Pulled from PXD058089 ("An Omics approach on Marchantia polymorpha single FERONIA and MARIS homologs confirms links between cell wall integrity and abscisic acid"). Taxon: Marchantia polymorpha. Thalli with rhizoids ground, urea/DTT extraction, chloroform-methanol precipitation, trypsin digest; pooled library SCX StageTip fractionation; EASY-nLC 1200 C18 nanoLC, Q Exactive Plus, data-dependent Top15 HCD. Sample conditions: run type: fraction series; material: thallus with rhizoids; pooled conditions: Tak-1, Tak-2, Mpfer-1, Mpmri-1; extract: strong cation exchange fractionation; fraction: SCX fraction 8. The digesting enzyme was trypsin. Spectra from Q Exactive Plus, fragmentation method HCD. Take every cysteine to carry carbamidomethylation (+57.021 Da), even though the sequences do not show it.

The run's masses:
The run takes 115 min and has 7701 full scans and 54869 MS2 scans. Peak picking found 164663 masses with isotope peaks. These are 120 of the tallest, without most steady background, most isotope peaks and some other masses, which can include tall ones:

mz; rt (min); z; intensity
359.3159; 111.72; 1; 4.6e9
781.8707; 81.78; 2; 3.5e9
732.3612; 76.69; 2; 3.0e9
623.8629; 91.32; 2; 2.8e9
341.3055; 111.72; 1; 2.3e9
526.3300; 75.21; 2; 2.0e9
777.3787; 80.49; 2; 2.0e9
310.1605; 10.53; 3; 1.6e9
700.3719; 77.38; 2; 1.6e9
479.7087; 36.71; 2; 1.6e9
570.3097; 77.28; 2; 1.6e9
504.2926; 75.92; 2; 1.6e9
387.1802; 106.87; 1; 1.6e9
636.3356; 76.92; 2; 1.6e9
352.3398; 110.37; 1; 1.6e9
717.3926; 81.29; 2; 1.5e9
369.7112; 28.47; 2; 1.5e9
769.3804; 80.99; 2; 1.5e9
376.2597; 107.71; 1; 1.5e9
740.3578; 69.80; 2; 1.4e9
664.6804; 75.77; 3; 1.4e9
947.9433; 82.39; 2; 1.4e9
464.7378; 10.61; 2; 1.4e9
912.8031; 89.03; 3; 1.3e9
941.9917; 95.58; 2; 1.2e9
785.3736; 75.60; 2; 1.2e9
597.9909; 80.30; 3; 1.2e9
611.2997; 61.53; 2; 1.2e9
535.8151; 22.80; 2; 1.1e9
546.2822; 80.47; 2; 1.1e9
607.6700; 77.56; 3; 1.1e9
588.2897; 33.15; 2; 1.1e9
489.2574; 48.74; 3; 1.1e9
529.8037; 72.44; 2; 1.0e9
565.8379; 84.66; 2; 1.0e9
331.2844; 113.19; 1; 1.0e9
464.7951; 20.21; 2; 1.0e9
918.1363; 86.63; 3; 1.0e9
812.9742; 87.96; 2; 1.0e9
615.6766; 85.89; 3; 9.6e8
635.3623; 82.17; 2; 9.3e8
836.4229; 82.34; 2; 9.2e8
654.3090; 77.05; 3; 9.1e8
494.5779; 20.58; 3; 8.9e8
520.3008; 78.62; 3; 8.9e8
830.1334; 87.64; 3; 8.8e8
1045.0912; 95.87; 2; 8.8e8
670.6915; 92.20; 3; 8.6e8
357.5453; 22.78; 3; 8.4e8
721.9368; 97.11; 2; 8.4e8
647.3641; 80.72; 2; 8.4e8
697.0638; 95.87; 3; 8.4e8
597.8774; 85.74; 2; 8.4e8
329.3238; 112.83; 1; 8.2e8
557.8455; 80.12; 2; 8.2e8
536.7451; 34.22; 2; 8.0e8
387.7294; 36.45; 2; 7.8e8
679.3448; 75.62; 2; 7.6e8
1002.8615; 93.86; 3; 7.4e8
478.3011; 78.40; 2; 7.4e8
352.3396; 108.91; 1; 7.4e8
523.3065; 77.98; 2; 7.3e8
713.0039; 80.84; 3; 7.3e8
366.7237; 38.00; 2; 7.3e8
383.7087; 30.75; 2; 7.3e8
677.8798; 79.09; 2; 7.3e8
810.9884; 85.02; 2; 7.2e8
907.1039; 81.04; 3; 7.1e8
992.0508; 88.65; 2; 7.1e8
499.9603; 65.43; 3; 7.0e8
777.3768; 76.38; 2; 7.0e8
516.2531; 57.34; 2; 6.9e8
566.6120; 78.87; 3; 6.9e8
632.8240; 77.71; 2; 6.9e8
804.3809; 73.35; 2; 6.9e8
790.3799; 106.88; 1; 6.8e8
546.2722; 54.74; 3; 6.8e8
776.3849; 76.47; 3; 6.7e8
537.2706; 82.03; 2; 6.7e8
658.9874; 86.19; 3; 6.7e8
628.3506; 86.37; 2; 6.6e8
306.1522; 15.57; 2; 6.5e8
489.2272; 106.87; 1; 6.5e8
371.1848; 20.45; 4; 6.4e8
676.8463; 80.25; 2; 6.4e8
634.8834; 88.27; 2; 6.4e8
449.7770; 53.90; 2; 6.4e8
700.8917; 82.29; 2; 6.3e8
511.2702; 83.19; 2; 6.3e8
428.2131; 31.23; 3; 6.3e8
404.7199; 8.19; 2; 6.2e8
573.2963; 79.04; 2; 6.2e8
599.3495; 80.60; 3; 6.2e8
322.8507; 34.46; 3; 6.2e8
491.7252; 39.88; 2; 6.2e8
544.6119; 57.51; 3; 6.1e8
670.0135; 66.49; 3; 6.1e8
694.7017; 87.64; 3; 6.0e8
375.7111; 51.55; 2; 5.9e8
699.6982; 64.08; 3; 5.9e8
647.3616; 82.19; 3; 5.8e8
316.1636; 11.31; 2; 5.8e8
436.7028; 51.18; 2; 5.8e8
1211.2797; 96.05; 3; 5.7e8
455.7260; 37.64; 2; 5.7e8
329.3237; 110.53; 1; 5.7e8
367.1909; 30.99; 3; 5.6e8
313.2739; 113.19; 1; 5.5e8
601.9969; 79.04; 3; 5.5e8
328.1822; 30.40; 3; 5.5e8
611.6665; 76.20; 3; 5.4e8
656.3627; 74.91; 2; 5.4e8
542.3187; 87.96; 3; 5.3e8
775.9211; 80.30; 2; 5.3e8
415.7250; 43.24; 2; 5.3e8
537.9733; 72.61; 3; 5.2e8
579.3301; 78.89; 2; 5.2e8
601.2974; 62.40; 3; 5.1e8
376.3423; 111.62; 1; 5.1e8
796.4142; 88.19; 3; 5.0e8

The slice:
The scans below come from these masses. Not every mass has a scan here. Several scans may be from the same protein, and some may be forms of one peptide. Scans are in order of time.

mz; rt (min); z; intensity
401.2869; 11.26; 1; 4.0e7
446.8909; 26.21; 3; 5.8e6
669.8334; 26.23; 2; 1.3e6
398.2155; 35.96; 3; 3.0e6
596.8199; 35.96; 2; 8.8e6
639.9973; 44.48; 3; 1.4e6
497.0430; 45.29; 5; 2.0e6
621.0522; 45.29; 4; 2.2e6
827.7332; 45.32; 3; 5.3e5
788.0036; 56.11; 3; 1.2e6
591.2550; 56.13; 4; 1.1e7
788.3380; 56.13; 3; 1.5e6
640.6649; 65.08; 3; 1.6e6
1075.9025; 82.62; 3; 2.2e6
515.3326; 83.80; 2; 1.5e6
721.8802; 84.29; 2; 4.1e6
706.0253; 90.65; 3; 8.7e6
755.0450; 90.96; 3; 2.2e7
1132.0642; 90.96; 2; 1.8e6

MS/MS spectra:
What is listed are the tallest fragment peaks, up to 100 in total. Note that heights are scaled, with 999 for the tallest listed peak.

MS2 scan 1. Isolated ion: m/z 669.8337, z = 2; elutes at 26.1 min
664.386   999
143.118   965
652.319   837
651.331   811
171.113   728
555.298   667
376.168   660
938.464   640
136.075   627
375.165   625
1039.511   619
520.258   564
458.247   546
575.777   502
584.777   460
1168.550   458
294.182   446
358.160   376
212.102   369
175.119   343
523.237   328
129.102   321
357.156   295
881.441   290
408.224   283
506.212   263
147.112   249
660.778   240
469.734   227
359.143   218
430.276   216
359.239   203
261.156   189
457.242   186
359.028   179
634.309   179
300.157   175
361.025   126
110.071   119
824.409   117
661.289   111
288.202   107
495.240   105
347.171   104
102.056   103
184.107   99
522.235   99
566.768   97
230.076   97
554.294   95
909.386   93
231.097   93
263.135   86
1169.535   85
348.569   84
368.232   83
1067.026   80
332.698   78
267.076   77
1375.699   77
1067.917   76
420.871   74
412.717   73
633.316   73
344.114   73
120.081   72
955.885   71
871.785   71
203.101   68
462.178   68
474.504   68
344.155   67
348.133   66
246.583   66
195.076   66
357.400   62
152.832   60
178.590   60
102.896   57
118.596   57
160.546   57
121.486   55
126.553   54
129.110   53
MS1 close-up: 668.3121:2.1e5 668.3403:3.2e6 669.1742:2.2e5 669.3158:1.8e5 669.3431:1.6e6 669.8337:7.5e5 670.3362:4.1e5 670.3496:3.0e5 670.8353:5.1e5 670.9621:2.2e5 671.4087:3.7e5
Peaks accounted for:
  175.119 y1
  288.202 y2
  359.239 y3
  430.276 y4
  664.386 y6
  332.698 y6++
  824.409 y7
  412.717 y7++
  881.441 y8
  938.464 y9
  469.734 y9++
  1039.511 y10
  520.258 y10++
  1168.550 y11
  584.777 y11++
  634.309 y12++
  171.113 b2
  300.157 b3
  909.386 b9
  575.777 y11-H2O++
  143.118 a2
  203.101 ET-CO internal
  231.097 ET internal
  102.056 immonium E
  110.071 immonium H
Ranked matches:
1. AVETGGCPHAAIR (prob. 99%)

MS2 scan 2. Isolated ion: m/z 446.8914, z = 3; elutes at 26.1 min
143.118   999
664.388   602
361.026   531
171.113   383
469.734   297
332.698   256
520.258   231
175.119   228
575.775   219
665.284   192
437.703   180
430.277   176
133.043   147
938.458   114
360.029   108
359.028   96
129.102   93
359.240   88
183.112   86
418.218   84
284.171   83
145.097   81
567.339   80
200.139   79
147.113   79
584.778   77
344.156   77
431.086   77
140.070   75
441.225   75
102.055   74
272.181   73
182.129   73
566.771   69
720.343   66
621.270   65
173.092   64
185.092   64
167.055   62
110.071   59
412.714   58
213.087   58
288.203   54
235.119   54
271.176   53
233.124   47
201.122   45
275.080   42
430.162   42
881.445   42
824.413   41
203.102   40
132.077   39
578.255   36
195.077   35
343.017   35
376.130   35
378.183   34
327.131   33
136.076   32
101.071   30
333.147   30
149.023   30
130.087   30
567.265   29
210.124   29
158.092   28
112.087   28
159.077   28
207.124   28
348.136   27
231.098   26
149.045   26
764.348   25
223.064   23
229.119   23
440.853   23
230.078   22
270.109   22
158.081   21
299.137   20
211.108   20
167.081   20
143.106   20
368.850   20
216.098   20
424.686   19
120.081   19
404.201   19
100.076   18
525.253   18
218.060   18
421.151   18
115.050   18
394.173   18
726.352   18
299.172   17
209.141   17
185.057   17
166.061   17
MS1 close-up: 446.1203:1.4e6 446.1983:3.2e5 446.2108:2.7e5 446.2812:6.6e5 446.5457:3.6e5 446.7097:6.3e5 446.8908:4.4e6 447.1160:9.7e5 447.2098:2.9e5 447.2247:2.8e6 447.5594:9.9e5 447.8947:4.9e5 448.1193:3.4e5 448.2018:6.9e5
The same neutral mass as scan 1, in a different charge state and at about the same time. Recurring here: scan 1's y6++, y7, y7++, y8, y9, y9++, y10++ and y11++.
Peaks accounted for:
  175.119 y1
  288.203 y2
  359.240 y3
  430.277 y4
  567.339 y5
  284.171 y5++
  664.388 y6
  332.698 y6++
  824.413 y7
  412.714 y7++
  881.445 y8
  441.225 y8++
  938.458 y9
  469.734 y9++
  520.258 y10++
  584.778 y11++
  171.113 b2
  158.092 y1-NH3
  271.176 y2-NH3
  404.201 y7-NH3++
  575.775 y11-H2O++
  143.118 a2
  115.050 GG internal
  159.077 TG internal
  201.122 VE-CO internal
  203.102 ET-CO internal
  207.124 PH-CO internal
  211.108 VE-H2O internal
  213.087 ET-H2O internal
  216.098 TGG internal
  218.060 GC internal
  229.119 VE internal
  231.098 ET internal
  235.119 PH internal
  275.080 GGC internal
  376.130 TGGC internal
  102.055 immonium E
  110.071 immonium H
  112.087 immonium R-NH3
  133.043 immonium C(cam)
Ranked matches:
1. AVETGGCPHAAIR (prob. 99%)

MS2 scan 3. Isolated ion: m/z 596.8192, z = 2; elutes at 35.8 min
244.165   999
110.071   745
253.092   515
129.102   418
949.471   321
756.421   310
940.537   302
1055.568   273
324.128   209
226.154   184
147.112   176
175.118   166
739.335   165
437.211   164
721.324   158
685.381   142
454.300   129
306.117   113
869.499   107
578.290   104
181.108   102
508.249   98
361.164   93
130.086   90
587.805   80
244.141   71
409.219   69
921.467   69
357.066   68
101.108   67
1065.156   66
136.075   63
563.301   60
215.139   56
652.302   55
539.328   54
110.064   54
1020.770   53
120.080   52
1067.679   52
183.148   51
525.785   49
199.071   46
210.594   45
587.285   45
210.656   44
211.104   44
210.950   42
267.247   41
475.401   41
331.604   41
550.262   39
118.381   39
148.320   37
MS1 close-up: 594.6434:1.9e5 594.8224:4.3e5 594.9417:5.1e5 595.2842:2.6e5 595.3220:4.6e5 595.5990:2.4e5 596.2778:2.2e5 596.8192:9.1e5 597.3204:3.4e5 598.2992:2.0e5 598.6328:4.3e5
Peaks accounted for:
  147.112 y1
  244.165 y2
  454.300 y4
  685.381 y7
  756.421 y8
  869.499 y9
  940.537 y10
  1055.568 y11
  253.092 b2
  324.128 b3
  437.211 b4
  508.249 b5
  652.302 b7
  739.335 b8
  949.471 b10
  129.102 y1-H2O
  130.086 y1-NH3
  226.154 y2-H2O
  306.117 b3-H2O
  721.324 b8-H2O
  361.164 b8-H2O++
  409.219 a4
  101.108 immonium K
  110.071 immonium H
Ranked matches:
1. HDAIASGSPLPK (prob. 99%)

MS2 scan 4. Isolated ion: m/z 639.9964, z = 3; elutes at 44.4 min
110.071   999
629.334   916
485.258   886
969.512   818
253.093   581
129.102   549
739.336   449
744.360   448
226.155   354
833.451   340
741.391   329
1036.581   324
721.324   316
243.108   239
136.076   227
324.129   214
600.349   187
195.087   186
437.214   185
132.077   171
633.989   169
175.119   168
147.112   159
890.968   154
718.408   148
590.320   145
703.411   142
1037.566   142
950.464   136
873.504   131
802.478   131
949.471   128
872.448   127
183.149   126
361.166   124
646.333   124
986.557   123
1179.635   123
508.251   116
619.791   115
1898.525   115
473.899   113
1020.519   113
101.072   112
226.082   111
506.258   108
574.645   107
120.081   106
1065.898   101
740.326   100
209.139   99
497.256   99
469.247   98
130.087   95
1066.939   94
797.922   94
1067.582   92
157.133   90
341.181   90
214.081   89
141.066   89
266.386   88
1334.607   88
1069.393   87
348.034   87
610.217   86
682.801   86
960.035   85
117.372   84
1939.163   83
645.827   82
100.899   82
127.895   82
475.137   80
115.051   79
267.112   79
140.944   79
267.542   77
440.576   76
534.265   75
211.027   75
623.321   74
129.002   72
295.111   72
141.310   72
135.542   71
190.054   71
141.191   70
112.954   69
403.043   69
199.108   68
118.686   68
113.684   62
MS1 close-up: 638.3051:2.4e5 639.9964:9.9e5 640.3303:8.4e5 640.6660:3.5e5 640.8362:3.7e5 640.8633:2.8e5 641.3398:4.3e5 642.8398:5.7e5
Compared with scan 3, the neutral mass is about 725.34 Da heavier. The peaks in common include scan 3's b2, b3, b4, b5, b8 and b10. Moved by the same mass: scan 3's y1 to 872.448 (y8 here), y2 to 969.512 (y9 here), y4 to 1179.635 (y11 here).
Peaks accounted for:
  175.119 y1
  629.334 y6
  744.360 y7
  872.448 y8
  969.512 y9
  485.258 y9++
  1179.635 y11
  590.320 y11++
  741.391 y15++
  797.922 y16++
  833.451 y17++
  890.968 y18++
  253.093 b2
  324.129 b3
  437.214 b4
  508.251 b5
  739.336 b8
  949.471 b10
  721.324 b8-H2O
  361.166 b8-H2O++
  633.989 prec-H2O+++
  199.108 PT internal
  226.155 PK internal
  341.181 PKD internal
  101.072 immonium Q
  110.071 immonium H
Ranked matches:
1. HDAIASGSPLPKDPTQAGR (prob. 99%)

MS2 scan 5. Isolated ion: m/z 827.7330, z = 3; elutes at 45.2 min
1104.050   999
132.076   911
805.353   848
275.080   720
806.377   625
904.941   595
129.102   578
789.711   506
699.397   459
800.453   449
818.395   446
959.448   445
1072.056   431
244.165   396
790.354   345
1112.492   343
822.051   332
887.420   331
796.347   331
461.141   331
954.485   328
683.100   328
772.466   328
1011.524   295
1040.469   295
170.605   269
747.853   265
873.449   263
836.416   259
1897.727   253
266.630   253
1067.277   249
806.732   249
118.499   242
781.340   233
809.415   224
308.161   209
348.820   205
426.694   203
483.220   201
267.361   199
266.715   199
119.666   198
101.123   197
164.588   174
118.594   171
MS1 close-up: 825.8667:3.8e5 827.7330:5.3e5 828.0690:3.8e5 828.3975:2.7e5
Peaks accounted for:
  873.449 y7
  836.416 y14++
  904.941 y15++
  954.485 y16++
  1104.050 y19++
  789.711 y20+++
  275.080 b2
  461.141 b4
  129.102 y1-H2O
  1072.056 y19-CH4SO++
  796.347 b14-NH3++
  822.051 prec-NH3+++
Ranked matches:
1. NCGEIVHQQVAEKDVLHEM[Oxidation]TK (prob. 90%)

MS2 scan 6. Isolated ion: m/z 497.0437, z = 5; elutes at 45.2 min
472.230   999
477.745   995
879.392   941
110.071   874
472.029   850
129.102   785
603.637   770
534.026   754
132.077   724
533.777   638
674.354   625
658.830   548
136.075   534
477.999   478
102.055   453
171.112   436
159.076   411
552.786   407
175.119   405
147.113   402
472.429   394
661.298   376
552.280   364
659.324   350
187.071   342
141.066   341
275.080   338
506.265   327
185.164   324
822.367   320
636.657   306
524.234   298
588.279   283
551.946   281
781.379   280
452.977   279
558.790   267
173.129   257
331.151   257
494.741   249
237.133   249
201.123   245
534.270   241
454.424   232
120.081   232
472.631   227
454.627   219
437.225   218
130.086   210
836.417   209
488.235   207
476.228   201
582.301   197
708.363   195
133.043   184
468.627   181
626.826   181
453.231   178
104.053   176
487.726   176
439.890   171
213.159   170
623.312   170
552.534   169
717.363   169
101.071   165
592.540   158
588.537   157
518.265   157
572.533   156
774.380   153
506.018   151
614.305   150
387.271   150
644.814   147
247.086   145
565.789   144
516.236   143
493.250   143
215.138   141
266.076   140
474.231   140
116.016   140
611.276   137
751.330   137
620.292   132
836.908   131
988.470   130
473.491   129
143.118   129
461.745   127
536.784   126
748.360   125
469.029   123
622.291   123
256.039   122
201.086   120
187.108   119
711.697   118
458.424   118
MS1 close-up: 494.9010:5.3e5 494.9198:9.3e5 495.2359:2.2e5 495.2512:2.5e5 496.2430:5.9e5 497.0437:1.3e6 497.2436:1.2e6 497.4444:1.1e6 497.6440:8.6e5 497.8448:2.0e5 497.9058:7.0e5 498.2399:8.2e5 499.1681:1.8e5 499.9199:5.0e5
Peaks accounted for:
  147.113 y1
  524.234 y4
  661.298 y5
  331.151 y5++
  774.380 y6
  437.225 y7++
  988.470 y8
  494.741 y8++
  558.790 y9++
  623.312 y10++
  658.830 y11++
  708.363 y12++
  836.417 y14++
  603.637 y15+++
  636.657 y16+++
  674.354 y17+++
  717.363 y18+++
  474.231 y20^5
  275.080 b2
  129.102 y1-H2O
  130.086 y1-NH3
  614.305 y10-H2O++
  626.826 y11-CH4SO++
  247.086 a2
  493.250 VHQQ internal
  101.071 immonium Q
  102.055 immonium E
  104.053 immonium M
  110.071 immonium H
  133.043 immonium C(cam)
Ranked matches:
1. NCGEIVHQQVAEKDVLHEM[Oxidation]TK (prob. 99%)

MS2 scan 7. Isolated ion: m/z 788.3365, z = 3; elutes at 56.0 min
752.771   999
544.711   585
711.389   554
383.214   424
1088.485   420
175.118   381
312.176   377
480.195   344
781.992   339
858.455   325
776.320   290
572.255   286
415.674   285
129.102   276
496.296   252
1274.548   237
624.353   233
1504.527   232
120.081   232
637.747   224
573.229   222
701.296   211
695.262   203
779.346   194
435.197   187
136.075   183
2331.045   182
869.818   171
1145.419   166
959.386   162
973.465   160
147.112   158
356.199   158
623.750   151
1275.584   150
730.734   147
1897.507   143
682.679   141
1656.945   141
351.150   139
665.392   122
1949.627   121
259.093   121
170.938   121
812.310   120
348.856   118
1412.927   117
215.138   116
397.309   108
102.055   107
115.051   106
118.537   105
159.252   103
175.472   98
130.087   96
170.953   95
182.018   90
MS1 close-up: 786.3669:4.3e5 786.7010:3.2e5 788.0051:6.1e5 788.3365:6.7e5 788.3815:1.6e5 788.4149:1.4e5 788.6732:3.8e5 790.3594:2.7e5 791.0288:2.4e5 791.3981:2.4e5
Peaks accounted for:
  175.118 y1
  312.176 y2
  383.214 y3
  496.296 y4
  624.353 y5
  711.389 y6
  356.199 y6++
  858.455 y7
  435.197 b3
  572.255 b4
  701.296 b5
  351.150 b5++
  415.674 b6++
  959.386 b7
  480.195 b7++
  544.711 b8++
  573.229 b9++
  637.747 b10++
  695.262 b11++
  1504.527 b12
  752.771 b12++
  869.818 b14++
  781.992 prec-H2O+++
  259.093 EE internal
  102.055 immonium E
  120.081 immonium F
  136.075 immonium Y
Ranked matches:
1. RYDHEEEEGEDDFSQLAHR with an M+1 precursor (prob. 99%)

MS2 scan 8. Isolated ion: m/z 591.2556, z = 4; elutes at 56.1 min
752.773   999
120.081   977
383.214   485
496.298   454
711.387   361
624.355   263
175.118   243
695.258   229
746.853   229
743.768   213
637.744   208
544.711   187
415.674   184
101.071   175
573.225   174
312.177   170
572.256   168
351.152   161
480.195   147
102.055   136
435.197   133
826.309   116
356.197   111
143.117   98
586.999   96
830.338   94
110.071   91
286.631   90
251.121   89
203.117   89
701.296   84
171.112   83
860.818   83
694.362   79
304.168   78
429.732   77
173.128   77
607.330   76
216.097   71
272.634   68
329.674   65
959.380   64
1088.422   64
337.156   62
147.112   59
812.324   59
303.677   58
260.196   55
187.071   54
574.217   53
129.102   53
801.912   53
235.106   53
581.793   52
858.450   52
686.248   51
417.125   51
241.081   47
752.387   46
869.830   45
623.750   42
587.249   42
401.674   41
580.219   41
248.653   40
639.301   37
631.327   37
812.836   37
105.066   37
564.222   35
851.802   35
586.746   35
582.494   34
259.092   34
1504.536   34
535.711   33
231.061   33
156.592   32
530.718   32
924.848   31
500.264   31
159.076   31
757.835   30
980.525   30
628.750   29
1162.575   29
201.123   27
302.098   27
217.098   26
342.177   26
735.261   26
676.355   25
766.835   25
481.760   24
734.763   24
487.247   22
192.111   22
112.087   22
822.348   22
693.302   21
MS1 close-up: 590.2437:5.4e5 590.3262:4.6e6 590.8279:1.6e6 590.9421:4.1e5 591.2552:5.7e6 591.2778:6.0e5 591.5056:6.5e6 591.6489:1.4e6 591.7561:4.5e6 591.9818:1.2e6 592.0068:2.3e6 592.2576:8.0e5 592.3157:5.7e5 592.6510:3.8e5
Peaks accounted for:
  175.118 y1
  312.177 y2
  156.592 y2++
  383.214 y3
  192.111 y3++
  496.298 y4
  248.653 y4++
  624.355 y5
  711.387 y6
  356.197 y6++
  858.450 y7
  429.732 y7++
  487.247 y8++
  766.835 y13++
  435.197 b3
  572.256 b4
  286.631 b4++
  701.296 b5
  351.152 b5++
  830.338 b6
  415.674 b6++
  959.380 b7
  480.195 b7++
  1088.422 b8
  544.711 b8++
  573.225 b9++
  637.744 b10++
  695.258 b11++
  1504.536 b12
  752.773 b12++
  826.309 b13++
  869.830 b14++
  580.219 b14+++
  607.330 y5-NH3
  304.168 y5-NH3++
  694.362 y6-NH3
  693.302 y12-H2O++
  757.835 y13-H2O++
  822.348 y14-H2O++
  812.324 b6-H2O
  535.711 b8-H2O++
  564.222 b9-H2O++
  686.248 b11-H2O++
  743.768 b12-H2O++
  860.818 b14-H2O++
  924.848 b15-H2O++
  586.746 prec-H2O++++
  586.999 prec-NH3++++
  159.076 EG-CO internal
  187.071 EG internal
  216.097 SQ internal
  217.098 FS-H2O internal
  231.061 DD internal
  235.106 FS internal
  241.081 EE-H2O internal
  259.092 EE internal
  302.098 GED internal
  417.125 GEDD internal
  101.071 immonium Q
  102.055 immonium E
  110.071 immonium H
  112.087 immonium R-NH3
  120.081 immonium F
  587.249 prec-NH3++++ iso1
Ranked matches:
1. RYDHEEEEGEDDFSQLAHR (prob. 99%)

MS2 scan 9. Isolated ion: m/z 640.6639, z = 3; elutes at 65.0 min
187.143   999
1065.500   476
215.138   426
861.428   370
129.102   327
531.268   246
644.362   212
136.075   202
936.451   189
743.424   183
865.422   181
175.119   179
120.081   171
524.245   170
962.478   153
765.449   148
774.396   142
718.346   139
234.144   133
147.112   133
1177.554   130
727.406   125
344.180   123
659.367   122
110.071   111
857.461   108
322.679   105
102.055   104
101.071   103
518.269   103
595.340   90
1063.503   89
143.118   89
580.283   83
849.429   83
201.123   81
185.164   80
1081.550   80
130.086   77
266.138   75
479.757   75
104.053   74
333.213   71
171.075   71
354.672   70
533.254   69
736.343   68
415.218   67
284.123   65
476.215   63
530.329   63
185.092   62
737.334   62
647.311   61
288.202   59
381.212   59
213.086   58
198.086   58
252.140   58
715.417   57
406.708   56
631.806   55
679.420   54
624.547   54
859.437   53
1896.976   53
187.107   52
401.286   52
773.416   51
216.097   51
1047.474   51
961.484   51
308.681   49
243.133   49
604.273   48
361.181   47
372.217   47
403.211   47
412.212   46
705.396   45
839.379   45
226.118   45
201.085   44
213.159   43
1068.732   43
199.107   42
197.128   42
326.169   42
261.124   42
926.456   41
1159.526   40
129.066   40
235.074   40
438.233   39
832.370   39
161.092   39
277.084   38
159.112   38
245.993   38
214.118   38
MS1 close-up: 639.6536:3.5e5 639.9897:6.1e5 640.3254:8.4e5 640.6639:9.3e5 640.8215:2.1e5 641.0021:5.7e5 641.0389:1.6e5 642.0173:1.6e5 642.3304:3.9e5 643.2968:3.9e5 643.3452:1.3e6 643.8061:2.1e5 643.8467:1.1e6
Peaks accounted for:
  175.119 y1
  288.202 y2
  401.286 y3
  530.329 y4
  659.367 y5
  774.396 y6
  861.428 y7
  962.478 y8
  1177.554 y10
  403.211 b3
  531.268 b4
  266.138 b4++
  644.362 b5
  322.679 b5++
  743.424 b6
  372.217 b6++
  857.461 b7
  479.757 b8++
  580.283 y10-H2O++
  120.081 b2-NH3++
  679.420 b6-CH4SO
  101.071 immonium Q
  102.055 immonium E
  104.053 immonium M
Ranked matches:
1. RVM[Oxidation]QLVNTTSDEELLR (prob. 99%)

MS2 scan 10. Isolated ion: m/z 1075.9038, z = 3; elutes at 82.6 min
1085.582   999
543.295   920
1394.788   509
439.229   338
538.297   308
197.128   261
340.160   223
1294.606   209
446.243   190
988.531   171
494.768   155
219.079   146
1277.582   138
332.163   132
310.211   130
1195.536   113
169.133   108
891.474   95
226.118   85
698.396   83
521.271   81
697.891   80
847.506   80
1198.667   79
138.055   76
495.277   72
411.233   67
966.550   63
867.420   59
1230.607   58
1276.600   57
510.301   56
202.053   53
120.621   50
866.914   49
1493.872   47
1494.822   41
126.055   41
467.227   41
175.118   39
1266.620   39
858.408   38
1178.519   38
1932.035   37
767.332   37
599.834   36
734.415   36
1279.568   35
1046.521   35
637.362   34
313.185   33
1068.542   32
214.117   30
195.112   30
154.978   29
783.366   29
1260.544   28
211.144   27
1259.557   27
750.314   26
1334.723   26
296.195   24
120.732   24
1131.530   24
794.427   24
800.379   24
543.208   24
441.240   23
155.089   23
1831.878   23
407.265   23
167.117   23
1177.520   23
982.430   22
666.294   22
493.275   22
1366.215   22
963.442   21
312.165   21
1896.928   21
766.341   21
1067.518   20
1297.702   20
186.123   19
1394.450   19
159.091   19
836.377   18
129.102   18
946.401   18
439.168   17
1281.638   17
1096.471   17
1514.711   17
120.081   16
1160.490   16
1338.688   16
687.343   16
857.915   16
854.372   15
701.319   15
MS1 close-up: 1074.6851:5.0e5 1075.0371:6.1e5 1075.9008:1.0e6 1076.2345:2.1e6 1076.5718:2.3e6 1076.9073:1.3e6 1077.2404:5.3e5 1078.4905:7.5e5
Peaks accounted for:
  175.118 y1
  794.427 y7
  891.474 y8
  446.243 y8++
  988.531 y9
  494.768 y9++
  1085.582 y10
  543.295 y10++
  1198.667 y11
  599.834 y11++
  1394.788 y13
  697.891 y13++
  1493.872 y14
  966.550 y18++
  1366.215 y26++
  219.079 b2
  332.163 b3
  666.294 b6
  767.332 b7
  854.372 b8
  982.430 b9
  1096.471 b10
  1195.536 b11
  1294.606 b12
  1831.878 b17
  312.165 y5-NH3++
  1068.542 y10-NH3
  750.314 b7-NH3
  1177.520 b11-H2O
  1178.519 b11-NH3
  1230.607 b12-CH4SO
  1276.600 b12-H2O
  1277.582 b12-NH3
  167.117 PP-CO internal
  169.133 VP-CO internal
  186.123 NV-CO internal
  195.112 PP internal
  197.128 VP internal
  211.144 LP internal
  214.117 NV internal
  226.118 PQ internal
  296.195 VVP internal
  310.211 PVL internal
  313.185 NVV internal
  340.160 PQN internal
  407.265 PVLP internal
  439.229 VPQN internal
  538.297 PQNVV internal
  698.396 y13++ iso1
Ranked matches:
1. AM[Oxidation]LYGNTSQNVVPQNVVPVLPPPPGQHSLR (prob. 99%)

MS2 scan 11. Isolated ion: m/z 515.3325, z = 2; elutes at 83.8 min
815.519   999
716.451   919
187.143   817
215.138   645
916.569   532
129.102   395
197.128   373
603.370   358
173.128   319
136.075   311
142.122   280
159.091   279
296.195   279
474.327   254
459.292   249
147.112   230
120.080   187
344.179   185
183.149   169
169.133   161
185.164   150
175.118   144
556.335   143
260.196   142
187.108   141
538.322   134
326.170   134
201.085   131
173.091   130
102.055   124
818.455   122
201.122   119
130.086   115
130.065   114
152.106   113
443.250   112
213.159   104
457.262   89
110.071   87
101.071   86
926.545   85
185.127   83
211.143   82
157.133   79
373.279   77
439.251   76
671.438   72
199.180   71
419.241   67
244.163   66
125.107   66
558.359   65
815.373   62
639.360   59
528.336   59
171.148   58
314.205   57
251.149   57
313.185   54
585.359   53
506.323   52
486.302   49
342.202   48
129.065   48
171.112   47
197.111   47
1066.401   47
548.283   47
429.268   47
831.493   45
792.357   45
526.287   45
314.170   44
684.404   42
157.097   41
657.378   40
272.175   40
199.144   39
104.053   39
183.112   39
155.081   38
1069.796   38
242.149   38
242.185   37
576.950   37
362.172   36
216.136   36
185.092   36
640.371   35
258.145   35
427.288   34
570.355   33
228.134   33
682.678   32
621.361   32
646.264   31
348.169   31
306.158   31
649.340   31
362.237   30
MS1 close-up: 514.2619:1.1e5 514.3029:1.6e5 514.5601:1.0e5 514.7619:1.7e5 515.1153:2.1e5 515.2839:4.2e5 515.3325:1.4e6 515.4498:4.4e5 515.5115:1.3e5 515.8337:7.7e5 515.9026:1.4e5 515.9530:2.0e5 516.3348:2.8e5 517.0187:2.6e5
Peaks accounted for:
  147.112 y1
  260.196 y2
  373.279 y3
  474.327 y4
  603.370 y5
  716.451 y6
  815.519 y7
  916.569 y8
  215.138 b2
  314.205 b3
  427.288 b4
  556.335 b5
  657.378 b6
  129.102 y1-H2O
  130.086 y1-NH3
  242.185 y2-H2O
  585.359 y5-H2O
  197.128 b2-H2O
  296.195 b3-H2O
  538.322 b5-H2O
  187.143 a2
  528.336 a5
  506.323 prec-H2O++
  173.128 TV-CO internal
  183.112 TV-H2O internal
  185.164 VL-CO internal
  201.122 TV internal
  213.159 VL internal
  326.170 LET-H2O internal
  342.202 VLE internal
  344.179 LET internal
  443.250 TVLE internal
  457.262 LETL internal
  102.055 immonium E
Ranked matches:
1. LTVLETLIK (prob. 99%)

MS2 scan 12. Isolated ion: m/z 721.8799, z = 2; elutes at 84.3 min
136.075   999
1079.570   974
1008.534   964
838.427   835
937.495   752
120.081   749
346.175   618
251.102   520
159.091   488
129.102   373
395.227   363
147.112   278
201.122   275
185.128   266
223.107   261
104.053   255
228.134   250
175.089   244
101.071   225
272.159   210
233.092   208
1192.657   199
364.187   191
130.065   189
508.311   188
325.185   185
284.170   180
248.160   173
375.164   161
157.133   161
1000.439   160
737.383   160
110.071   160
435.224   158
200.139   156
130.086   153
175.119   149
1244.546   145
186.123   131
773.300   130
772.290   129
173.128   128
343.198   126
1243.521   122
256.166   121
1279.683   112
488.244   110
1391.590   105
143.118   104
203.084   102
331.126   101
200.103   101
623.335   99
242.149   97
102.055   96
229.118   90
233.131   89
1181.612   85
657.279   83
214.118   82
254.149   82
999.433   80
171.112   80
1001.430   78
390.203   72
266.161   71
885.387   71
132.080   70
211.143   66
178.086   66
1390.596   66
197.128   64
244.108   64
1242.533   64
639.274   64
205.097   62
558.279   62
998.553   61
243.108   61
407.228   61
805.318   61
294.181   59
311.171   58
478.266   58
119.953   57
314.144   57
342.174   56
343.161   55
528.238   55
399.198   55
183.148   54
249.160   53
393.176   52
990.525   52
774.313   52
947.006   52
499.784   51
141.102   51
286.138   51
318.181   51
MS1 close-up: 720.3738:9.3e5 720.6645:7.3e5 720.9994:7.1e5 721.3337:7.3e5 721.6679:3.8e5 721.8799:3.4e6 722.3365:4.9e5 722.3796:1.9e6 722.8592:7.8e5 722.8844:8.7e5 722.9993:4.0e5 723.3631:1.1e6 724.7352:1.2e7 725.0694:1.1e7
Peaks accounted for:
  147.112 y1
  248.160 y2
  395.227 y3
  508.311 y4
  623.335 y5
  737.383 y6
  838.427 y7
  937.495 y8
  1008.534 y9
  1079.570 y10
  1192.657 y11
  1279.683 y12
  251.102 b2
  364.187 b3
  435.224 b4
  129.102 y1-H2O
  130.086 y1-NH3
  990.525 y9-H2O
  233.092 b2-H2O
  346.175 b3-H2O
  488.244 b5-H2O
  223.107 a2
  407.228 a4
  143.118 AV-CO internal
  157.133 IA-CO internal
  171.112 AV internal
  173.128 SI-CO internal
  185.128 IA internal
  201.122 SI internal
  229.118 DI internal
  242.149 AAV internal
  254.149 SIA-H2O internal
  256.166 IAA internal
  272.159 SIA internal
  331.126 TND internal
  343.161 NDI internal
  343.198 SIAA internal
  120.081 immonium F
  136.075 immonium Y
Ranked matches:
1. YSIAAVTNDIFTK (prob. 99%)
Likely also present: MAQNLNVFGWNLDEEDHK (3+), giving b2 203.084, y2 284.170, y3 399.198, y4 528.238, y5 657.279, y7 885.387, y8 999.433, y10 1242.533

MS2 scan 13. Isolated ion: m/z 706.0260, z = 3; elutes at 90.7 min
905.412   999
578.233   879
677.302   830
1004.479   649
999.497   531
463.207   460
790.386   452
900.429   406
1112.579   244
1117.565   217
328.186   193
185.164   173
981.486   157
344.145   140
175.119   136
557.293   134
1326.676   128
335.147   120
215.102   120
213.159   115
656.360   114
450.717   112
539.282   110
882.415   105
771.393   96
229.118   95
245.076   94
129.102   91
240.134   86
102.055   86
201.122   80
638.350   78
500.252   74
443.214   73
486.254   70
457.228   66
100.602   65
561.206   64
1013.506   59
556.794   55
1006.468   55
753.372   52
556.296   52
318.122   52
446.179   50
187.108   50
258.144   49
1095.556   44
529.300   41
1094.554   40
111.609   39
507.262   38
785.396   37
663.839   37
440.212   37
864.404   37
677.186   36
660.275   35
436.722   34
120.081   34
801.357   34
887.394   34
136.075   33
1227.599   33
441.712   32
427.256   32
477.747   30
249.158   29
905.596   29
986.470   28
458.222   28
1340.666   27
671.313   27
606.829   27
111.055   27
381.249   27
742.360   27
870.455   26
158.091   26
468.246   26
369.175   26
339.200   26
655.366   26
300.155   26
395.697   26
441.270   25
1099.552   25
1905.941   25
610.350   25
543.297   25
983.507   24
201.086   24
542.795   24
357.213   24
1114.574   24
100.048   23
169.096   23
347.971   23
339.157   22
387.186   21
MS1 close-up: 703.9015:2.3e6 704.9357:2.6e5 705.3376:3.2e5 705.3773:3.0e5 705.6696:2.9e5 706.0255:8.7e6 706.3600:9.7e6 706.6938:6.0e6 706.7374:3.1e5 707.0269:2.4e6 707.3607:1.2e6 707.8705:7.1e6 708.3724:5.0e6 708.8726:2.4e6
Peaks accounted for:
  175.119 y1
  335.147 y2
  463.207 y3
  578.233 y4
  677.302 y5
  339.157 y5++
  790.386 y6
  395.697 y6++
  905.412 y7
  1004.479 y8
  1117.565 y9
  258.144 b2
  387.186 b3
  458.222 b4
  557.293 b5
  656.360 b6
  771.393 b7
  900.429 b8
  450.717 b8++
  999.497 b9
  500.252 b9++
  1112.579 b10
  556.794 b10++
  1326.676 b12
  663.839 b12++
  158.091 y1-NH3
  318.122 y2-NH3
  446.179 y3-NH3
  561.206 y4-NH3
  660.275 y5-NH3
  887.394 y7-H2O
  986.470 y8-H2O
  1099.552 y9-H2O
  240.134 b2-H2O
  369.175 b3-H2O
  440.212 b4-H2O
  539.282 b5-H2O
  638.350 b6-H2O
  753.372 b7-H2O
  882.415 b8-H2O
  441.712 b8-H2O++
  981.486 b9-H2O
  1095.556 b10-NH3
  102.055 a1
  529.300 a5
  185.164 VI-CO internal
  187.108 VD-CO internal
  201.086 EA internal
  201.122 EV-CO internal
  213.159 VI internal
  215.102 VD internal
  229.118 EV internal
  245.076 DE internal
  300.155 EAV internal
  328.186 IVD internal
  344.145 VDE internal
  427.256 VIVD internal
  441.270 EVIV internal
  443.214 VVDE internal
  457.228 DEVI internal
Ranked matches:
1. EKEAVVDEVIVDLVDQCR (prob. 99%)

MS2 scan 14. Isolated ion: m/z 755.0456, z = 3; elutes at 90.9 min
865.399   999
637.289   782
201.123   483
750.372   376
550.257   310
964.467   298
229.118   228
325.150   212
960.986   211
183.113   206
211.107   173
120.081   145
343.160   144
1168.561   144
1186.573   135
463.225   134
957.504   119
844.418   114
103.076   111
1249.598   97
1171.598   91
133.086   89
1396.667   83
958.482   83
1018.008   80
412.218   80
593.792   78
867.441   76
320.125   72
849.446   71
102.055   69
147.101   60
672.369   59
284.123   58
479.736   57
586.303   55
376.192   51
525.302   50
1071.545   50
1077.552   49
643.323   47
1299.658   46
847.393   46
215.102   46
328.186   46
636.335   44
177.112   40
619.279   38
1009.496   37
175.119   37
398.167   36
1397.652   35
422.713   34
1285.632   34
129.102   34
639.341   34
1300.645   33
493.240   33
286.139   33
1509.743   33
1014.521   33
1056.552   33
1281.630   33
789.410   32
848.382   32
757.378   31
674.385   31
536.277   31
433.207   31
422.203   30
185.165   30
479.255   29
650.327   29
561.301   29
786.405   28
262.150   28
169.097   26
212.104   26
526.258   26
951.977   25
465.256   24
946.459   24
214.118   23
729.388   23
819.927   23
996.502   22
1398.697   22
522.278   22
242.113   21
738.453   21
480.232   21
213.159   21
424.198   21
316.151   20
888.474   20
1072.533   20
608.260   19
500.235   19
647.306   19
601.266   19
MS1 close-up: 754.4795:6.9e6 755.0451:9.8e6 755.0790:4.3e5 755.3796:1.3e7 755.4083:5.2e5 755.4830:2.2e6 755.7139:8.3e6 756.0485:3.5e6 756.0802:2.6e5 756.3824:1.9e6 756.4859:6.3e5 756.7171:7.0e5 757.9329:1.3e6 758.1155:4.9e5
Peaks accounted for:
  175.119 y1
  262.150 y2
  376.192 y3
  463.225 y4
  550.257 y5
  637.289 y6
  750.372 y7
  865.399 y8
  433.207 y8++
  964.467 y9
  1077.552 y10
  1249.598 y12
  1396.667 y13
  1509.743 y14
  960.986 y18++
  1018.008 y19++
  229.118 b2
  343.160 b3
  1014.521 b9
  1071.545 b10
  536.277 b10++
  1186.573 b11
  593.792 b11++
  1299.658 b12
  650.327 b12++
  757.378 b14++
  619.279 y6-H2O
  847.393 y8-H2O
  424.198 y8-H2O++
  946.459 y9-H2O
  951.977 y18-H2O++
  1009.496 y19-NH3++
  211.107 b2-H2O
  325.150 b3-H2O
  422.203 b4-H2O
  493.240 b5-H2O
  608.260 b6-H2O
  849.446 b8-H2O
  1168.561 b11-H2O
  102.055 a1
  201.123 a2
  169.097 PA internal
  185.165 LV-CO internal
  212.104 NP internal
  213.159 LV internal
  214.118 VN internal
  215.102 VD internal
  284.123 PAD internal
  286.139 GDL internal
  316.151 DLS internal
  320.125 FGD internal
  328.186 DLV internal
  398.167 NPAD internal
  412.218 PADK internal
  525.302 PADKL internal
  672.369 PADKLF internal
  120.081 immonium F
Ranked matches:
1. EVNPADKLFGDLVDLSSSNSR (prob. 99%)

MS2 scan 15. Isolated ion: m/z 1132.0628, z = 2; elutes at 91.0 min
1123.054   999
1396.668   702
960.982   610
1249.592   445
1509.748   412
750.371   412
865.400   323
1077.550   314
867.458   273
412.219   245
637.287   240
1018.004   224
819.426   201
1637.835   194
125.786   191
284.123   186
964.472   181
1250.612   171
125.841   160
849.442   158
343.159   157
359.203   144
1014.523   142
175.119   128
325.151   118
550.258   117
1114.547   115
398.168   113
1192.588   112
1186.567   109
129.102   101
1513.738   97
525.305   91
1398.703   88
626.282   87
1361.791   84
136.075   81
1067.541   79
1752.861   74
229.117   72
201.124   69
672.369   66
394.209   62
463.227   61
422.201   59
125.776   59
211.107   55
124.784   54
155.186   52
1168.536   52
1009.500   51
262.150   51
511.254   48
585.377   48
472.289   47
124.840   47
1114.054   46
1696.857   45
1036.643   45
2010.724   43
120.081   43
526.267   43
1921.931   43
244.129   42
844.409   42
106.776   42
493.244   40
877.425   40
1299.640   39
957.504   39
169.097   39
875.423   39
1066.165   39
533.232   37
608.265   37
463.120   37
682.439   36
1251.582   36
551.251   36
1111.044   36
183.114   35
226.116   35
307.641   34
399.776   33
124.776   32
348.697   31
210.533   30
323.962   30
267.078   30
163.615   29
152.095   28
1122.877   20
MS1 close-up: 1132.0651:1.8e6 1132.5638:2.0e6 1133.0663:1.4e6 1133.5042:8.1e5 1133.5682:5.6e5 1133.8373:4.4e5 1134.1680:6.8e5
The same neutral mass as scan 14, in a different charge state and at about the same time. Shared peaks include scan 14's y8, y9, y10, y12, y13, y14, y18++ and y19++.
Peaks accounted for:
  175.119 y1
  262.150 y2
  463.227 y4
  550.258 y5
  637.287 y6
  750.371 y7
  865.400 y8
  964.472 y9
  1077.550 y10
  1192.588 y11
  1249.592 y12
  1396.668 y13
  1509.748 y14
  1637.835 y15
  819.426 y15++
  1752.861 y16
  960.982 y18++
  1018.004 y19++
  1067.541 y20++
  229.117 b2
  343.159 b3
  511.254 b5
  626.282 b6
  867.458 b8
  1014.523 b9
  1186.567 b11
  1299.640 b12
  1398.703 b13
  1513.738 b14
  533.232 y5-NH3
  1009.500 y19-NH3++
  211.107 b2-H2O
  325.151 b3-H2O
  422.201 b4-H2O
  493.244 b5-H2O
  608.265 b6-H2O
  849.442 b8-H2O
  1696.857 b16-NH3
  201.124 a2
  1123.054 prec-H2O++
  169.097 PA internal
  244.129 DK internal
  284.123 PAD internal
  398.168 NPAD internal
  412.219 PADK internal
  525.305 PADKL internal
  672.369 PADKLF internal
  120.081 immonium F
Ranked matches:
1. EVNPADKLFGDLVDLSSSNSR (prob. 99%)

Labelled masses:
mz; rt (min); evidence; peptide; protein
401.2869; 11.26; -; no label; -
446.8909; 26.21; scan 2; AVETGGCPHAAIR; Urease accessory protein G (A0A176VYN0)
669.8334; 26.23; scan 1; AVETGGCPHAAIR; Urease accessory protein G (A0A176VYN0)
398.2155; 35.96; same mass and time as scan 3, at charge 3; HDAIASGSPLPK; VHS domain-containing protein (A0A176WGY4)
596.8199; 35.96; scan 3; HDAIASGSPLPK; VHS domain-containing protein (A0A176WGY4)
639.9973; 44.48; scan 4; HDAIASGSPLPKDPTQAGR; VHS domain-containing protein (A0A176WGY4)
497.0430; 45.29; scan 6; NCGEIVHQQVAEKDVLHEM[Oxidation]TK; VHS domain-containing protein (A0A176WGY4)
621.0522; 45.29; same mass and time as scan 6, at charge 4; NCGEIVHQQVAEKDVLHEM[Oxidation]TK; VHS domain-containing protein (A0A176WGY4)
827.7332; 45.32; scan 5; NCGEIVHQQVAEKDVLHEM[Oxidation]TK; VHS domain-containing protein (A0A176WGY4)
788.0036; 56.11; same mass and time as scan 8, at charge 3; RYDHEEEEGEDDFSQLAHR; VHS domain-containing protein (A0A176WGY4)
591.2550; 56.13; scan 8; RYDHEEEEGEDDFSQLAHR; VHS domain-containing protein (A0A176WGY4)
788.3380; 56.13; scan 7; RYDHEEEEGEDDFSQLAHR with an M+1 precursor; VHS domain-containing protein (A0A176WGY4)
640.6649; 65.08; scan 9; RVM[Oxidation]QLVNTTSDEELLR; VHS domain-containing protein (A0A176WGY4)
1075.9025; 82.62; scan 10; AM[Oxidation]LYGNTSQNVVPQNVVPVLPPPPGQHSLR; VHS domain-containing protein (A0A176WGY4)
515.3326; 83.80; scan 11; LTVLETLIK; VHS domain-containing protein (A0A176WGY4)
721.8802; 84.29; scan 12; YSIAAVTNDIFTK; Urease accessory protein G (A0A176VYN0)
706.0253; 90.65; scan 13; EKEAVVDEVIVDLVDQCR; VHS domain-containing protein (A0A176WGY4)
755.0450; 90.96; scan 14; EVNPADKLFGDLVDLSSSNSR; VHS domain-containing protein (A0A176WGY4)
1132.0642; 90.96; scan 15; EVNPADKLFGDLVDLSSSNSR; VHS domain-containing protein (A0A176WGY4)

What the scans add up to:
- Scans 1, 2 and 12: 2 peptides of Urease accessory protein G (AXG93_2145s1800, A0A176VYN0). These scans cover residues 113-125 and 144-156 of its 343 residues.
- Scans 3, 4, 5, 6, 7, 8, 9, 10, 11, 13, 14 and 15: 9 peptides of VHS domain-containing protein (AXG93_1276s1050, A0A176WGY4). These scans cover residues 61-90, 217-234, 239-254, 270-307, 546-575 and 632-652 of its 668 residues.